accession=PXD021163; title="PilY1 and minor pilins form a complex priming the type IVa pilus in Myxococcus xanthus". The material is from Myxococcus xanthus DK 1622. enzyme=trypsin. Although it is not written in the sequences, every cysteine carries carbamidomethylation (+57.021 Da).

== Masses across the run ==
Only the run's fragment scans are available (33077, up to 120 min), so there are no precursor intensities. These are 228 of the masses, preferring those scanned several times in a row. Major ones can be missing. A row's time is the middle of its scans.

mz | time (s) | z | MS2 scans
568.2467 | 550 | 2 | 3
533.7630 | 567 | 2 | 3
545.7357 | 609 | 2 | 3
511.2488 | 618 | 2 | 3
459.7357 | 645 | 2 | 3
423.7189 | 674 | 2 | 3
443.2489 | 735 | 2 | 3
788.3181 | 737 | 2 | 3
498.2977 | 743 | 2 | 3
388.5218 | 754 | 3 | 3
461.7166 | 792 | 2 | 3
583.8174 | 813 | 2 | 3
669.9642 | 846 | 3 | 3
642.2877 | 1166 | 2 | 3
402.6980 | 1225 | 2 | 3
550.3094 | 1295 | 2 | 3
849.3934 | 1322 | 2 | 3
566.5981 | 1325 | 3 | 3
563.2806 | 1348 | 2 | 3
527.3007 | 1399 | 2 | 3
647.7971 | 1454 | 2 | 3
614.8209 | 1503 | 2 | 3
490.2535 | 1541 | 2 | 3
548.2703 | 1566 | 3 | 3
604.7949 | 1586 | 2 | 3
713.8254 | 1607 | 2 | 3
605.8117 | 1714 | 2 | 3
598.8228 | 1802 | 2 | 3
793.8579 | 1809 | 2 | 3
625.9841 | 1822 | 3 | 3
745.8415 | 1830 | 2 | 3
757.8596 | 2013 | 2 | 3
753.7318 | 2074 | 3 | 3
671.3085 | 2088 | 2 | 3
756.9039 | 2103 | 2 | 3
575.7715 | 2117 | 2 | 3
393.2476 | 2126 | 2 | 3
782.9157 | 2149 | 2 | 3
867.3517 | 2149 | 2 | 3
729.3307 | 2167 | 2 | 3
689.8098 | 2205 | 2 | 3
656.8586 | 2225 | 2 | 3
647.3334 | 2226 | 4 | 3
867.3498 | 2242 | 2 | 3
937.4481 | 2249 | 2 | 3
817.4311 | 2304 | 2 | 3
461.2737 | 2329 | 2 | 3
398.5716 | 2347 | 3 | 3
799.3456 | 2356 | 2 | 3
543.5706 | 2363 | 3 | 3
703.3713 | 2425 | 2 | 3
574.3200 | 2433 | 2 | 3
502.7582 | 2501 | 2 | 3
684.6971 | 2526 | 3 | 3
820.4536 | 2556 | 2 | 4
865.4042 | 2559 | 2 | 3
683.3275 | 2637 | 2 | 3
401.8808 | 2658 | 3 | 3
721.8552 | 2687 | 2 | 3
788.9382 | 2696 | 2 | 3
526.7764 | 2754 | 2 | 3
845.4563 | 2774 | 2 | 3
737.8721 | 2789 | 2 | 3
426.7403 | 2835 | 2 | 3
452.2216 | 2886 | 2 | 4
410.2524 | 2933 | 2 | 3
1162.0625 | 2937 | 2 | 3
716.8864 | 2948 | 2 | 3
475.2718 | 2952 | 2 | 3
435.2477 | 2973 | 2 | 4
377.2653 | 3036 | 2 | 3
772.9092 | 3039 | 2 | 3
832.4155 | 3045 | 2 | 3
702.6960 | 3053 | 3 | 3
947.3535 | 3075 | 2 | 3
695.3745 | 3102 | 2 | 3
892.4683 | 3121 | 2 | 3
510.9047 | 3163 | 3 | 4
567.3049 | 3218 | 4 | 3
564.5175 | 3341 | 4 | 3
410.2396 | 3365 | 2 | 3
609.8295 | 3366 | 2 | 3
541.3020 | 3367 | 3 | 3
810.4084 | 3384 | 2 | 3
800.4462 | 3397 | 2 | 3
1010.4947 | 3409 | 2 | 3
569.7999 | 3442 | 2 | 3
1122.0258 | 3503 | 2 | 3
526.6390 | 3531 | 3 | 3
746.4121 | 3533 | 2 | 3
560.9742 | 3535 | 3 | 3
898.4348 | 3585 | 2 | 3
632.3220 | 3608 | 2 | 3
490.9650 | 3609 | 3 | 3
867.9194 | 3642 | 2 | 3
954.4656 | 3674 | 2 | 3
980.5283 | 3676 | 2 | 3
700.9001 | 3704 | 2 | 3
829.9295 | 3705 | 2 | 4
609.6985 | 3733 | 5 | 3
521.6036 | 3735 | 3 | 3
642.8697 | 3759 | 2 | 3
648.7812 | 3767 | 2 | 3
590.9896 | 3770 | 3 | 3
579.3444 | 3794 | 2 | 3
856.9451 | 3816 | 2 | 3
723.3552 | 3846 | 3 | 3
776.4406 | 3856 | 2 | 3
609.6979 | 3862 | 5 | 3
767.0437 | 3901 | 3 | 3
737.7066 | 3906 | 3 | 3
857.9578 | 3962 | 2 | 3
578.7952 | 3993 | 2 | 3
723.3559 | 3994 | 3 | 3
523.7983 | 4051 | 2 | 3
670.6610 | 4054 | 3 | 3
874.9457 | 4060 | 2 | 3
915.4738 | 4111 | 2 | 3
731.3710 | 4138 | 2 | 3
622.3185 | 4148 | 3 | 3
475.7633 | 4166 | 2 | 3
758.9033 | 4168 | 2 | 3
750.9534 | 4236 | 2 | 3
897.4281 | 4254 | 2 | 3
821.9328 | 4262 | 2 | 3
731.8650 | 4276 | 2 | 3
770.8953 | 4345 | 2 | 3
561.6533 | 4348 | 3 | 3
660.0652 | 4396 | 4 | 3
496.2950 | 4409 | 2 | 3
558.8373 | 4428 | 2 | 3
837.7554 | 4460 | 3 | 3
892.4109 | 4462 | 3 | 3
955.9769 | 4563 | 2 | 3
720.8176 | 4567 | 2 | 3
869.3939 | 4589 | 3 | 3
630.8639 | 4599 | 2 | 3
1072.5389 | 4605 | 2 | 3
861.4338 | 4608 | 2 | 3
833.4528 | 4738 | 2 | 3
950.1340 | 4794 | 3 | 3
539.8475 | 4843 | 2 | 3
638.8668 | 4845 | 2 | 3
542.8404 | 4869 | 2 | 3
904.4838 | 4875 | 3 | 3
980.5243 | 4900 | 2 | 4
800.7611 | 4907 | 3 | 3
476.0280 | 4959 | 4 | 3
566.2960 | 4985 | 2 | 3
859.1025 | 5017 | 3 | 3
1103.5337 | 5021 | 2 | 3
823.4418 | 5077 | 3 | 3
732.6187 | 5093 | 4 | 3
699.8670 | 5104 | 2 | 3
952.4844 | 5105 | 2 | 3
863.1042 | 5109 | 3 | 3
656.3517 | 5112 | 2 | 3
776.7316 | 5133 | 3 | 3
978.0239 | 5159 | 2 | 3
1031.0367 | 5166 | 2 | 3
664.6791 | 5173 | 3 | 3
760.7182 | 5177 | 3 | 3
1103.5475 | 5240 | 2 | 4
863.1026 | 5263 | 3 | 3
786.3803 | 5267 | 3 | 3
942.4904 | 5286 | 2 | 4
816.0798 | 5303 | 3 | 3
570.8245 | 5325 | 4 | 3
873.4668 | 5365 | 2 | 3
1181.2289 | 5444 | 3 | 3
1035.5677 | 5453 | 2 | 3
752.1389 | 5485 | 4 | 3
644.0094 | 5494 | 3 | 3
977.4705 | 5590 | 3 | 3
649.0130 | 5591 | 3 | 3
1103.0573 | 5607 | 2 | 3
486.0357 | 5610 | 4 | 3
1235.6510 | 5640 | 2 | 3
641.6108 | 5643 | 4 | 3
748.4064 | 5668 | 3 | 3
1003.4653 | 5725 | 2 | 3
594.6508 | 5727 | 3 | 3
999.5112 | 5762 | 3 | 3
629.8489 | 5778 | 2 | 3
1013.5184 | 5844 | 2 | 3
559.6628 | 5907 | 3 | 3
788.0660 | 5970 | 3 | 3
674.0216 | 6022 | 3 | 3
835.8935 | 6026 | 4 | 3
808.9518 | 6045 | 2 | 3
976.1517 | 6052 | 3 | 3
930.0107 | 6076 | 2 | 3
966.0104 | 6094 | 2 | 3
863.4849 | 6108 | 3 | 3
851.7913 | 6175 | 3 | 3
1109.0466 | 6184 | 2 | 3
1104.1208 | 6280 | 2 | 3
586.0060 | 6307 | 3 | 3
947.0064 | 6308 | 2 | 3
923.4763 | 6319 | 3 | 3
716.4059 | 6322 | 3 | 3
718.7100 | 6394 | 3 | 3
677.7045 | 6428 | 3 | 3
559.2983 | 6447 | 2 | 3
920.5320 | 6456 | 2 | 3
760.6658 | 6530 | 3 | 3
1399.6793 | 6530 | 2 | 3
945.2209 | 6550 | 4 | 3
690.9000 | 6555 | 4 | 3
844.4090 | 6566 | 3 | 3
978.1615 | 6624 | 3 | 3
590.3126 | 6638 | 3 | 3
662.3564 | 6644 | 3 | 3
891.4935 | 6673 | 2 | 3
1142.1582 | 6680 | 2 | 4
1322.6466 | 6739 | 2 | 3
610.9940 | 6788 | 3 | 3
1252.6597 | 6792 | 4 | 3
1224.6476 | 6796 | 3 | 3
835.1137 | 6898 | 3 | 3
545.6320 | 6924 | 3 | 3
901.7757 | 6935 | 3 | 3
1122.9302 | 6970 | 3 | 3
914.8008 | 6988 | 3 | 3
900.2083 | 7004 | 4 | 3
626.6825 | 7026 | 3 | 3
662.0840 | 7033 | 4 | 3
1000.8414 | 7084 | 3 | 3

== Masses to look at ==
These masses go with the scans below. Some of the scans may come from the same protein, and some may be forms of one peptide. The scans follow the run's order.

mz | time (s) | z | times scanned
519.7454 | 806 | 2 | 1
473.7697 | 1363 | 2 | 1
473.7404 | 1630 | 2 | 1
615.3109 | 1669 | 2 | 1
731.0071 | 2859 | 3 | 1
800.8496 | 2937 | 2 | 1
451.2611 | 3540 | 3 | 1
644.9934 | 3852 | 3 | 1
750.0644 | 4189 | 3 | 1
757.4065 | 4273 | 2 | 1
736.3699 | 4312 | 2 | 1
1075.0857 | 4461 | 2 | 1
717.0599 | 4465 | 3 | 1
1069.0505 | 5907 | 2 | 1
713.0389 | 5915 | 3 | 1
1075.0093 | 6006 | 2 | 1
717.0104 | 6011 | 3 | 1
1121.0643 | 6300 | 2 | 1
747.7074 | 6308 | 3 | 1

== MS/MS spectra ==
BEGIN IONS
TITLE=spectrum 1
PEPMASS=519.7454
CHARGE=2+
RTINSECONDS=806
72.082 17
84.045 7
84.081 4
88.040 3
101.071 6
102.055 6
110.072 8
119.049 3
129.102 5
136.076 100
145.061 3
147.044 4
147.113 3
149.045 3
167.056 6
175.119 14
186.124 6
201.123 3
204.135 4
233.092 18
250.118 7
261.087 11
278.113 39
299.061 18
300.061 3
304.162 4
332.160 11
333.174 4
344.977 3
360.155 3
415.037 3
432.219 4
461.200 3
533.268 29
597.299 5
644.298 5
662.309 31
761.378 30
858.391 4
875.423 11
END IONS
Proposed peptide: YNVETQER, confident
From: Uncharacterized protein (MXAN_1365, Q1DCK1)
Marked peaks: 72.082 (immonium V), 84.045 (immonium E-H2O), 101.071 (immonium Q), 102.055 (immonium E), 136.076 (immonium Y), 175.119 (y1), 250.118 (a2), 261.087 (b2-NH3), 278.113 (b2), 304.162 (y2), 360.155 (b3-NH3), 432.219 (y3), 533.268 (y4), 644.298 (y5-H2O), 662.309 (y5), 761.378 (y6), 858.391 (y7-NH3), 875.423 (y7)

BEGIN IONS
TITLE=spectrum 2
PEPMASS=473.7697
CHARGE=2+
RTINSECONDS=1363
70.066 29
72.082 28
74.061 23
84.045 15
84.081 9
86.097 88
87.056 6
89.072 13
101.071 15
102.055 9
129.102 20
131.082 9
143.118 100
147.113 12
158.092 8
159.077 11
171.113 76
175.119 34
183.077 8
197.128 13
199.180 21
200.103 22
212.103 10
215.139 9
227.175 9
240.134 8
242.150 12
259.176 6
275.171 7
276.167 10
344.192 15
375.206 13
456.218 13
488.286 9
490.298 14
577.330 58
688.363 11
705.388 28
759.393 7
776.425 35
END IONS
Proposed peptide: GLAQSTLTR, confident
From: Uncharacterized protein (MXAN_1365, Q1DCK1)
Marked peaks: 74.061 (immonium T), 84.045 (immonium Q-NH3), 86.097 (immonium L/I), 101.071 (immonium Q), 143.118 (a2), 158.092 (y1-NH3), 171.113 (b2), 175.119 (y1), 197.128 (int(TL-H2O)), 200.103 (int(AQ)), 215.139 (int(TL)), 242.150 (b3), 276.167 (y2), 344.192 (y6-H2O(2+)), 490.298 (y4), 577.330 (y5), 688.363 (y6-NH3), 705.388 (y6), 759.393 (y7-NH3), 776.425 (y7)

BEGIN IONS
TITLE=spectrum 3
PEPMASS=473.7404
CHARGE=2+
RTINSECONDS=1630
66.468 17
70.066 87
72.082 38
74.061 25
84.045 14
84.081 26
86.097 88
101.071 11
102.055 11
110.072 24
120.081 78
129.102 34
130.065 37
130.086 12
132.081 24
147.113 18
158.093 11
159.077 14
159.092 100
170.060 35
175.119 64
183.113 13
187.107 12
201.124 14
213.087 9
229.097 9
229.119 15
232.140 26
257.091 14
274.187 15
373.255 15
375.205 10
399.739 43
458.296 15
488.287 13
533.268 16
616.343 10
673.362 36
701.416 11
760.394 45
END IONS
Proposed peptide: WSGQDVVR, confident
From: Uncharacterized protein (MXAN_1365, Q1DCK1)
Marked peaks: 72.082 (immonium V), 84.045 (immonium Q-NH3), 101.071 (immonium Q), 158.093 (y1-NH3), 159.092 (immonium W), 175.119 (y1), 274.187 (y2), 373.255 (y3), 488.287 (y4), 616.343 (y5), 673.362 (y6), 760.394 (y7)

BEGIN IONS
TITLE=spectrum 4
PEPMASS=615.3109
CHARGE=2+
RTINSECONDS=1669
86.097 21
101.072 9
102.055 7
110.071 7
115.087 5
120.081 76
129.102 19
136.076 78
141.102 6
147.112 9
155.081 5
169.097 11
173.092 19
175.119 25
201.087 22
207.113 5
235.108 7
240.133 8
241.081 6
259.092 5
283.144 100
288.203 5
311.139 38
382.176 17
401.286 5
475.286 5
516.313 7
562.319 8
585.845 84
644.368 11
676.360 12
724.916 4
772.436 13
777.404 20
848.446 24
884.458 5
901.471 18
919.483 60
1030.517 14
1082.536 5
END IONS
Proposed peptide: FYAATNSSQLK, confident
From: Uncharacterized protein (MXAN_1365, Q1DCK1)
Marked peaks: 86.097 (immonium L/I), 101.072 (immonium Q), 120.081 (immonium F), 129.102 (y1-H2O), 136.076 (immonium Y), 147.112 (y1), 155.081 (int(AT-H2O)), 173.092 (int(AT)), 207.113 (int(YA-CO)), 235.108 (int(YA)), 283.144 (a2), 311.139 (b2), 382.176 (b3), 475.286 (y4), 562.319 (y5), 676.360 (y6), 777.404 (y7), 848.446 (y8), 901.471 (y9-H2O), 919.483 (y9), 1082.536 (y10)
Further peaks fit a co-eluting peptide: AEEEQQDLLR/2 at m/z 615.80, with 175.119 (y1), 201.087 (b2), 288.203 (y2), 401.286 (y3), 516.313 (y4), 644.368 (y5), 1030.517 (y8)

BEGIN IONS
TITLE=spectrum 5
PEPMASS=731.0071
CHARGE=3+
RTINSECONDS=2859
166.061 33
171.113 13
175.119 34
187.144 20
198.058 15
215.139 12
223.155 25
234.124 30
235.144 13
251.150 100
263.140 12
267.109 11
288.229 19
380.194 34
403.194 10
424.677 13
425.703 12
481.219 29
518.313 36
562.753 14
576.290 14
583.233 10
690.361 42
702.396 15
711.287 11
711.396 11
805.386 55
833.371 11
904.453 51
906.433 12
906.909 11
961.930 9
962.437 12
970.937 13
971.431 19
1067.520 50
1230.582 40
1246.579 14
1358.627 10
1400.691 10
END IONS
Proposed peptide: LHEMAGGHQYYVDGDIMVR, confident
From: Uncharacterized protein (MXAN_1365, Q1DCK1)
Marked peaks: 175.119 (y1), 223.155 (a2), 235.144 (int(YV-CO)), 251.150 (b2), 263.140 (int(YV)), 267.109 (int(HE)), 380.194 (b3), 403.194 (y7(2+)), 481.219 (b9(2+)), 518.313 (y4), 562.753 (b10(2+)), 690.361 (y6), 805.386 (y7), 833.371 (b8), 904.453 (y8), 961.930 (y17-H2O(2+)), 962.437 (y17-H2O(2+) 13C), 970.937 (y17(2+)), 971.431 (y17(2+) 13C), 1067.520 (y9), 1230.582 (y10), 1358.627 (y11)

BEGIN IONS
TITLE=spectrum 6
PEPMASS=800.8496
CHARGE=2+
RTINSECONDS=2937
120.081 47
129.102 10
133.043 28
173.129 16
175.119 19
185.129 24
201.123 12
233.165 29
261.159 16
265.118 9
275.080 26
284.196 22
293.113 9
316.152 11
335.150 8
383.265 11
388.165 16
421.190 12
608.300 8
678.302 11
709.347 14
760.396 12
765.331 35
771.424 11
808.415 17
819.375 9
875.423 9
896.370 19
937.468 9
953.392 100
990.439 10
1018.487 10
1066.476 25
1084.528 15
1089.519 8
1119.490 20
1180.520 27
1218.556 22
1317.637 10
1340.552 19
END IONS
Proposed peptide: FLCNLGMSNQCTR, fairly confident
From: Uncharacterized protein (MXAN_1365, Q1DCK1)
Marked peaks: 120.081 (immonium F), 133.043 (immonium C(cam)), 175.119 (y1), 233.165 (a2), 261.159 (b2), 275.080 (int(CN)), 388.165 (int(LCN)), 421.190 (b3), 678.302 (y5), 765.331 (y6), 896.370 (y7), 953.392 (y8), 1066.476 (y9), 1180.520 (y10), 1340.552 (y11)

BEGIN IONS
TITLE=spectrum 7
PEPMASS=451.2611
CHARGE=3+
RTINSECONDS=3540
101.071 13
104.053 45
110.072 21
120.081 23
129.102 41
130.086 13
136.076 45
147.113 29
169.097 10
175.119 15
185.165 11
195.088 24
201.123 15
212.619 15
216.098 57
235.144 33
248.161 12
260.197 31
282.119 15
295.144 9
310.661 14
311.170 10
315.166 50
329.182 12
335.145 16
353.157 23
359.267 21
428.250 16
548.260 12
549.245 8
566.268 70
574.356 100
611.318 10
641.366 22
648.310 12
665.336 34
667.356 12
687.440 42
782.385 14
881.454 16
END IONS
Proposed peptide: GHSAVNVISQVLK, confident
From: Uncharacterized protein (MXAN_1365, Q1DCK1)
Marked peaks: 101.071 (immonium Q), 110.072 (immonium H), 129.102 (y1-H2O), 130.086 (y1-NH3), 147.113 (y1), 195.088 (b2), 201.123 (int(IS)), 216.098 (int(SQ)), 260.197 (y2), 282.119 (b3), 311.170 (int(ISQ-H2O)), 315.166 (int(SQV)), 329.182 (int(ISQ)), 335.145 (b4-H2O), 353.157 (b4), 359.267 (y3), 428.250 (int(VISQ)), 548.260 (b6-H2O), 549.245 (b6-NH3), 566.268 (b6), 574.356 (y5), 648.310 (b7-NH3), 665.336 (b7), 687.440 (y6)

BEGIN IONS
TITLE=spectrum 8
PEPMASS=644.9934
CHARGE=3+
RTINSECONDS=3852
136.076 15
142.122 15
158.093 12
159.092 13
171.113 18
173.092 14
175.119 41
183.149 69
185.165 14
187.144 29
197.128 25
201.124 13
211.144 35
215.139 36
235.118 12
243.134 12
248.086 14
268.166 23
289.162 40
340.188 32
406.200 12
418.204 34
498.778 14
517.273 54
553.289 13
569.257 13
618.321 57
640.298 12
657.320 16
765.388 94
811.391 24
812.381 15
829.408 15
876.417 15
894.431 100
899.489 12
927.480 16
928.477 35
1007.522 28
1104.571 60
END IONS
Proposed peptide: LTAADNAATPIEFTVENR, confident
From: Uncharacterized protein (MXAN_1365, Q1DCK1)
Marked peaks: 158.093 (y1-NH3), 173.092 (int(TA)), 175.119 (y1), 183.149 (int(PI-CO)), 187.144 (a2), 197.128 (b2-H2O), 201.124 (int(TV)), 211.144 (int(PI)), 215.139 (b2), 243.134 (int(IE)), 268.166 (b3-H2O), 289.162 (y2), 340.188 (int(PIE)), 418.204 (y3), 517.273 (y4), 569.257 (b6-NH3), 618.321 (y5), 640.298 (b7-NH3), 657.320 (b7), 765.388 (y6), 811.391 (b9-H2O), 812.381 (b9-NH3), 829.408 (b9), 876.417 (y7-H2O), 894.431 (y7), 1007.522 (y8), 1104.571 (y9)

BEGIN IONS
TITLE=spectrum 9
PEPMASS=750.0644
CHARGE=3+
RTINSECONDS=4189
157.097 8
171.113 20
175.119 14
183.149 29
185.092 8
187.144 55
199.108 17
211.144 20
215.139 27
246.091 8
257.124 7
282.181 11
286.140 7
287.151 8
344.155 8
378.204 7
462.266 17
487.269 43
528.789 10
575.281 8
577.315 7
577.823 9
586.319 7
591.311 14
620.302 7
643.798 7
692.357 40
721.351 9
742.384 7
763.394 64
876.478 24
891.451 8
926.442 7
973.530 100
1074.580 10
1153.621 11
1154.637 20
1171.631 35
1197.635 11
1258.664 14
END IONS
Proposed peptide: TLYSQQLGVSPTPLATESISR, confident
From: Uncharacterized protein (MXAN_1365, Q1DCK1)
Marked peaks: 157.097 (int(GV)), 171.113 (int(LG)), 175.119 (y1), 183.149 (int(PL-CO)), 185.092 (int(SP)), 187.144 (a2), 199.108 (int(PT)), 211.144 (int(PL)), 215.139 (b2), 257.124 (int(QQ)), 282.181 (int(PLA)), 286.140 (int(SPT)), 287.151 (y5-H2O(2+)), 344.155 (int(SQQ)), 378.204 (b3), 462.266 (y4), 487.269 (y9(2+)), 528.789 (y10-H2O(2+)), 575.281 (b5-H2O), 577.315 (y11-H2O(2+)), 586.319 (y11(2+)), 591.311 (y5), 692.357 (y6), 721.351 (b6), 763.394 (y7), 876.478 (y8), 891.451 (b8), 973.530 (y9), 1074.580 (y10), 1153.621 (y11-H2O), 1171.631 (y11), 1258.664 (y12)

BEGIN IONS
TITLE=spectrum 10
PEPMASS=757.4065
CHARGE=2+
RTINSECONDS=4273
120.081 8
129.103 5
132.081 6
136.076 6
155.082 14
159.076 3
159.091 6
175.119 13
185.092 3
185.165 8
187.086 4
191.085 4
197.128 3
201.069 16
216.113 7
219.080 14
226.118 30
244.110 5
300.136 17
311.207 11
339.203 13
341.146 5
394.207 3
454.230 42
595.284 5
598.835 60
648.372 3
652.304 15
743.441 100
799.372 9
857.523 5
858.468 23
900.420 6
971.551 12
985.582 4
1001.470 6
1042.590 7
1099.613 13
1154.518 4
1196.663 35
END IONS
Proposed peptide: MSVPGALDPSTGLIR, confident
From: Uncharacterized protein (MXAN_1365, Q1DCK1)
Marked peaks: 155.082 (int(PG)), 159.076 (int(TG)), 175.119 (y1), 185.092 (int(PS)), 191.085 (a2), 197.128 (int(VP)), 201.069 (b2-H2O), 219.080 (b2), 226.118 (int(PGA)), 300.136 (b3-H2O), 339.203 (int(PGAL)), 454.230 (int(PGALD)), 598.835 (y12(2+)), 648.372 (y13(2+)), 743.441 (y7), 858.468 (y8), 971.551 (y9), 1042.590 (y10), 1099.613 (y11), 1196.663 (y12)

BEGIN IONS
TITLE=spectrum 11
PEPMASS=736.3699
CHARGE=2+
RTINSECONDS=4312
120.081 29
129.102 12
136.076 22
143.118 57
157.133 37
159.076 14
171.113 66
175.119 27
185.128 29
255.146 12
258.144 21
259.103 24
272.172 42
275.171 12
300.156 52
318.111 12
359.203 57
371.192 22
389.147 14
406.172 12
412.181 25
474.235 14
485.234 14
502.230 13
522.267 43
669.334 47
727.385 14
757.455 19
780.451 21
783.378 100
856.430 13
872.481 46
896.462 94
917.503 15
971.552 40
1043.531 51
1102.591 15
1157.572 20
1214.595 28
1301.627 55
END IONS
Proposed peptide: VASGNFLNFYSPR, confident
From: Uncharacterized protein (MXAN_1365, Q1DCK1)
Marked peaks: 120.081 (immonium F), 136.076 (immonium Y), 143.118 (a2), 159.076 (int(AS)), 171.113 (b2), 175.119 (y1), 255.146 (y2-NH3), 258.144 (b3), 259.103 (int(SGN)), 272.172 (y2), 359.203 (y3), 406.172 (int(SGNF)), 412.181 (b5-NH3), 522.267 (y4), 669.334 (y5), 783.378 (y6), 896.462 (y7), 1043.531 (y8), 1157.572 (y9), 1214.595 (y10), 1301.627 (y11)
Further peaks fit a co-eluting peptide: ALDAMVDGGLAAIQK/2 at m/z 736.89, with 185.128 (b2), 275.171 (y2), 300.156 (b3), 371.192 (b4), 502.230 (b5), 757.455 (y8), 872.481 (y9), 971.552 (y10), 1102.591 (y11)

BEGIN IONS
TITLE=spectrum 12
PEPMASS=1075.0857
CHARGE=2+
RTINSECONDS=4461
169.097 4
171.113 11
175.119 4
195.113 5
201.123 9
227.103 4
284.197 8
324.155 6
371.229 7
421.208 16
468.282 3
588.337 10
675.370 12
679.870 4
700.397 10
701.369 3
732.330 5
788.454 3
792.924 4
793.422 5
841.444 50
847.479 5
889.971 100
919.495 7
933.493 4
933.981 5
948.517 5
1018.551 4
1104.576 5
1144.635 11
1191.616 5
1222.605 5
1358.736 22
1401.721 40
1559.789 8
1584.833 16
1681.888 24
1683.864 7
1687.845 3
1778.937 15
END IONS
Proposed peptide: AVLSPPPEPATAVMISPTGSVK, confident
From: Uncharacterized protein (MXAN_1365, Q1DCK1)
Marked peaks: 169.097 (int(PA)), 171.113 (b2), 195.113 (int(PP)), 201.123 (int(LS)), 227.103 (int(PE)), 284.197 (b3), 324.155 (int(PPE)), 371.229 (b4), 421.208 (int(PPPE)), 468.282 (b5), 588.337 (y6), 675.370 (y7), 679.870 (y14(2+)), 788.454 (y8), 792.924 (y16(2+)), 793.422 (y16(2+) 13C), 841.444 (y17(2+)), 889.971 (y18(2+)), 919.495 (y9), 933.493 (y19(2+)), 1018.551 (y10), 1358.736 (y14), 1584.833 (y16), 1681.888 (y17), 1778.937 (y18)
Further peaks fit a co-eluting peptide: ATGFSGAGTPCPVTFPTEVVR/2 at m/z 1076.03, with 175.119 (y1), 700.397 (y6), 948.517 (y8), 1144.635 (y10), 1401.721 (y12), 1559.789 (y14), 1687.845 (y16)

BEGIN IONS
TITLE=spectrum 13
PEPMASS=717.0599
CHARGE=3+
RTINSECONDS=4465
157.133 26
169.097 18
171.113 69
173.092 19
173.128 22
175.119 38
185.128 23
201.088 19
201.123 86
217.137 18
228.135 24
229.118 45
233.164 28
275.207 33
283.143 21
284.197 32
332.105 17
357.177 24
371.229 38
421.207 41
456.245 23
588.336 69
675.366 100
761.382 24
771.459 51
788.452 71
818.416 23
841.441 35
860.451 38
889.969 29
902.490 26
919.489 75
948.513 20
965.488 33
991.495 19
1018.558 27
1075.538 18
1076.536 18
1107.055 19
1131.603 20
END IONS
Same neutral mass as scan 12, in a different charge state and at about the same time. Shared peaks include that scan's b4, y6, y7, y8, y9, y10, y17(2+) and y18(2+).
Proposed peptide: AVLSPPPEPATAVMISPTGSVK, fairly confident
From: Uncharacterized protein (MXAN_1365, Q1DCK1)
Marked peaks: 169.097 (int(PA)), 171.113 (b2), 173.092 (int(AT)), 173.128 (int(LS-CO)), 201.123 (int(LS)), 284.197 (b3), 371.229 (b4), 421.207 (int(PPPE)), 588.336 (y6), 675.366 (y7), 788.452 (y8), 841.441 (y17(2+)), 889.969 (y18(2+)), 919.489 (y9), 1018.558 (y10), 1131.603 (b12)

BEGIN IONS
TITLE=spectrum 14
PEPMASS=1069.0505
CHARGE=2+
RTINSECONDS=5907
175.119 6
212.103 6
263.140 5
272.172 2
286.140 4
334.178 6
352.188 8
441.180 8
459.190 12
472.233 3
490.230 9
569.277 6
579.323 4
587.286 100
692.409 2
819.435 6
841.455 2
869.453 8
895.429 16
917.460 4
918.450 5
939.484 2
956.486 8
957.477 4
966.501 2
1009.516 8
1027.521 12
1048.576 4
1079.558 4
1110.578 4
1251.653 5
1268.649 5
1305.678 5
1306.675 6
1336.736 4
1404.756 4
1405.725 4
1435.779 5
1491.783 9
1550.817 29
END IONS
Proposed peptide: SVLGDIFHSAPVLVDPPMDK, fairly confident
From: Uncharacterized protein (MXAN_1365, Q1DCK1)
Marked peaks: 286.140 (int(LGD)), 441.180 (int(DPPM)), 472.233 (b5), 490.230 (y4), 569.277 (y5-H2O), 587.286 (y5), 841.455 (a8), 869.453 (b8), 956.486 (b9), 1009.516 (b10-H2O), 1027.521 (b10), 1110.578 (y10), 1251.653 (y12-NH3), 1268.649 (y12), 1336.736 (b13), 1405.725 (y13), 1435.779 (b14), 1550.817 (b15)

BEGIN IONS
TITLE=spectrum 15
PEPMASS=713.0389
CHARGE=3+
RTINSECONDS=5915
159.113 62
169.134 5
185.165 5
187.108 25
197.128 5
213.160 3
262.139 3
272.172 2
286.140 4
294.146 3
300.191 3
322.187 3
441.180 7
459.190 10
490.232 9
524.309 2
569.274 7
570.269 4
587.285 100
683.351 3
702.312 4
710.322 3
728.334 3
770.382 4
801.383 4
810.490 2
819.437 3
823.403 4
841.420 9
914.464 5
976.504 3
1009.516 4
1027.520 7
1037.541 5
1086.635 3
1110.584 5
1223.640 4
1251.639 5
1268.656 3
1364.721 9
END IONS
The same neutral mass as scan 14, in a different charge state and at about the same time. Shared peaks include that scan's b10, y4, y5, y10 and y12.
Proposed peptide: SVLGDIFHSAPVLVDPPMDK, confident
From: Uncharacterized protein (MXAN_1365, Q1DCK1)
Marked peaks: 159.113 (a2), 169.134 (int(PV-CO)), 185.165 (int(VL-CO)), 187.108 (b2), 197.128 (int(PV)), 213.160 (int(VL)), 262.139 (y2), 286.140 (int(LGD)), 294.146 (y5(2+)), 300.191 (b3), 441.180 (int(DPPM)), 490.232 (y4), 524.309 (int(PVLVD)), 569.274 (y5-H2O), 587.285 (y5), 702.312 (y6), 801.383 (y7), 914.464 (y8), 1009.516 (b10-H2O), 1027.520 (b10), 1110.584 (y10), 1223.640 (b12), 1251.639 (y12-NH3), 1268.656 (y12)

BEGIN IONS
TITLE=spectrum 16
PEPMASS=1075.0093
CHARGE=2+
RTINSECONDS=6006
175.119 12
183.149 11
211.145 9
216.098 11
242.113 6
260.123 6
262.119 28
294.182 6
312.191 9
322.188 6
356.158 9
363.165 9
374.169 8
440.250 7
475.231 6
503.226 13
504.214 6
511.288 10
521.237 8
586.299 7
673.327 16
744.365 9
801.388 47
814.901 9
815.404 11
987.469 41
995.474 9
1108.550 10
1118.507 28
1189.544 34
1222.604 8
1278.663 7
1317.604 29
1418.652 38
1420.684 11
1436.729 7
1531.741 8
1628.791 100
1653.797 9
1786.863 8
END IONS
Proposed peptide: FNTGTPLTQAMWGASTYFR, confident
From: Uncharacterized protein (MXAN_1365, Q1DCK1)
Marked peaks: 175.119 (y1), 183.149 (int(PL-CO)), 211.145 (int(PL)), 216.098 (int(NT)), 242.113 (int(TGT-H2O)), 260.123 (int(TGT)), 262.119 (b2), 294.182 (int(TPL-H2O)), 312.191 (int(TPL)), 322.188 (y2), 363.165 (b3), 374.169 (int(NTGT)), 440.250 (int(PLTQ)), 503.226 (b5-H2O), 504.214 (b5-NH3), 511.288 (int(PLTQA)), 521.237 (b5), 586.299 (y4), 673.327 (y5), 744.365 (y6), 801.388 (y7), 814.901 (y14(2+)), 815.404 (y14(2+) 13C), 987.469 (y8), 1118.507 (y9), 1189.544 (y10), 1317.604 (y11), 1418.652 (y12), 1531.741 (y13), 1628.791 (y14), 1786.863 (y16)

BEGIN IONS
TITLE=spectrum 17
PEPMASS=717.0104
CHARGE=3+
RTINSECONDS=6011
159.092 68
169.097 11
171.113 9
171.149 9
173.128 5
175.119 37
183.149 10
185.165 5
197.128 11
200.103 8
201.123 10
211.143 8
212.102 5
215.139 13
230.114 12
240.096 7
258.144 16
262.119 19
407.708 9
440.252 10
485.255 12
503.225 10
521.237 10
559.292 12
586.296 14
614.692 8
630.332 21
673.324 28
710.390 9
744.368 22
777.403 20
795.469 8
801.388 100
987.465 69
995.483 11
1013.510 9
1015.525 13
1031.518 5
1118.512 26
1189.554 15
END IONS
The same neutral mass as scan 16, in a different charge state and at about the same time. Recurring here: scan 16's y1, y4, y5, y6, y7, y8, y9 and y10.
Proposed peptide: FNTGTPLTQAMWGASTYFR, confident
From: Uncharacterized protein (MXAN_1365, Q1DCK1)
Marked peaks: 159.092 (immonium W), 175.119 (y1), 183.149 (int(PL-CO)), 197.128 (int(LT-H2O)), 200.103 (int(QA)), 211.143 (int(PL)), 212.102 (int(TQ-H2O)), 215.139 (int(LT)), 230.114 (int(TQ)), 262.119 (b2), 440.252 (int(PLTQ)), 485.255 (y3), 503.225 (b5-H2O), 521.237 (b5), 586.296 (y4), 673.324 (y5), 744.368 (y6), 801.388 (y7), 987.465 (y8), 1013.510 (b10-H2O), 1031.518 (b10), 1118.512 (y9), 1189.554 (y10)

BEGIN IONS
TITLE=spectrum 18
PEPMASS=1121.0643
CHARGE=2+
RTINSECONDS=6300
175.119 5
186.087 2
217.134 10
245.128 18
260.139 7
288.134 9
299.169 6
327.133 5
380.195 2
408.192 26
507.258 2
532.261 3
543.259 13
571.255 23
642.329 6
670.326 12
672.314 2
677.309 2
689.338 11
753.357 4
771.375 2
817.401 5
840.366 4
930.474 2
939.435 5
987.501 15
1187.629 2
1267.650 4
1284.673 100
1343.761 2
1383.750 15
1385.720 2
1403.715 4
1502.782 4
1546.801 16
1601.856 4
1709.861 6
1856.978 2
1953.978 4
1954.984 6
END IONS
Proposed peptide: TWPFYYVPSIGIQPGTGAMR, confident
From: Uncharacterized protein (MXAN_1365, Q1DCK1)
Marked peaks: 175.119 (y1), 217.134 (int(PF-CO)), 245.128 (int(PF)), 260.139 (a2), 288.134 (b2), 299.169 (int(GIQ)), 327.133 (int(YY)), 408.192 (int(PFY)), 532.261 (b4), 571.255 (int(PFYY)), 670.326 (int(PFYYV)), 672.314 (y7-NH3), 677.309 (b5-H2O), 689.338 (y7), 817.401 (y8), 840.366 (b6-H2O), 930.474 (y9), 939.435 (b7-H2O), 987.501 (y10), 1187.629 (y12), 1267.650 (y13-NH3), 1284.673 (y13), 1383.750 (y14), 1546.801 (y15), 1709.861 (y16), 1953.978 (y18), 1954.984 (y18 13C)

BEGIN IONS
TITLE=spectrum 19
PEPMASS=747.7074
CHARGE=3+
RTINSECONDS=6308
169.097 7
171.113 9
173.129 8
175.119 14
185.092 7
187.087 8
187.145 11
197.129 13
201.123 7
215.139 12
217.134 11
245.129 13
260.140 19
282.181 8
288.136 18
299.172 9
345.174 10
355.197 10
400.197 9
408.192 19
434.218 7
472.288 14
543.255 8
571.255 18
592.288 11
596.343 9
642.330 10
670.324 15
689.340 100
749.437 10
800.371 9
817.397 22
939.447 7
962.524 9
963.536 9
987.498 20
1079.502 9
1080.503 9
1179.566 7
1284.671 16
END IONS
Same neutral mass as scan 18, in a different charge state and at about the same time. Recurring here: that scan's b2, y1, y7, y8, y10 and y13.
Proposed peptide: TWPFYYVPSIGIQPGTGAMR, fairly confident
From: Uncharacterized protein (MXAN_1365, Q1DCK1)
Marked peaks: 171.113 (int(IG)), 173.129 (int(SI-CO)), 175.119 (y1), 185.092 (int(PS)), 197.129 (int(VP)), 201.123 (int(SI)), 217.134 (int(PF-CO)), 245.129 (int(PF)), 260.140 (a2), 288.136 (b2), 299.172 (int(GIQ)), 345.174 (y7(2+)), 355.197 (int(PSIG)), 400.197 (y8-H2O(2+)), 408.192 (int(PFY)), 434.218 (y4), 571.255 (int(PFYY)), 592.288 (y6), 596.343 (int(PSIGIQ)), 670.324 (int(PFYYV)), 689.340 (y7), 800.371 (y8-NH3), 817.397 (y8), 939.447 (b7-H2O), 987.498 (y10), 1284.671 (y13)

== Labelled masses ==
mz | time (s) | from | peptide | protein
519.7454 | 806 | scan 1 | YNVETQER | Uncharacterized protein (Q1DCK1)
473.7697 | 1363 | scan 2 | GLAQSTLTR | Uncharacterized protein (Q1DCK1)
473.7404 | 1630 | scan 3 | WSGQDVVR | Uncharacterized protein (Q1DCK1)
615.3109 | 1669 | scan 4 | FYAATNSSQLK | Uncharacterized protein (Q1DCK1)
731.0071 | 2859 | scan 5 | LHEMAGGHQYYVDGDIMVR | Uncharacterized protein (Q1DCK1)
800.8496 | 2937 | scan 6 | FLCNLGMSNQCTR | Uncharacterized protein (Q1DCK1)
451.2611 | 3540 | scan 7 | GHSAVNVISQVLK | Uncharacterized protein (Q1DCK1)
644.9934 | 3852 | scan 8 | LTAADNAATPIEFTVENR | Uncharacterized protein (Q1DCK1)
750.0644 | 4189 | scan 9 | TLYSQQLGVSPTPLATESISR | Uncharacterized protein (Q1DCK1)
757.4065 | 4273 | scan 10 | MSVPGALDPSTGLIR | Uncharacterized protein (Q1DCK1)
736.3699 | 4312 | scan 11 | VASGNFLNFYSPR | Uncharacterized protein (Q1DCK1)
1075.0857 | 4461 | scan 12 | AVLSPPPEPATAVMISPTGSVK | Uncharacterized protein (Q1DCK1)
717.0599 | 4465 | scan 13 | AVLSPPPEPATAVMISPTGSVK | Uncharacterized protein (Q1DCK1)
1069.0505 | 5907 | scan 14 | SVLGDIFHSAPVLVDPPMDK | Uncharacterized protein (Q1DCK1)
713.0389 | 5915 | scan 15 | SVLGDIFHSAPVLVDPPMDK | Uncharacterized protein (Q1DCK1)
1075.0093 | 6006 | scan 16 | FNTGTPLTQAMWGASTYFR | Uncharacterized protein (Q1DCK1)
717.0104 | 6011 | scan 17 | FNTGTPLTQAMWGASTYFR | Uncharacterized protein (Q1DCK1)
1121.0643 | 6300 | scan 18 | TWPFYYVPSIGIQPGTGAMR | Uncharacterized protein (Q1DCK1)
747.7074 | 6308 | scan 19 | TWPFYYVPSIGIQPGTGAMR | Uncharacterized protein (Q1DCK1)

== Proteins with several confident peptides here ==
- Scans 1, 2, 3, 4, 5, 6, 7, 8, 9, 10, 11, 12, 13, 14, 15, 16, 17, 18 and 19: 15 peptides of Uncharacterized protein (MXAN_1365, Q1DCK1). These scans cover residues 209-234, 258-265, 299-317, 457-467, 602-619, 714-767, 842-860, 961-968, 1067-1081, 1109-1128, 1187-1195 and 1423-1444 of its 1494 residues.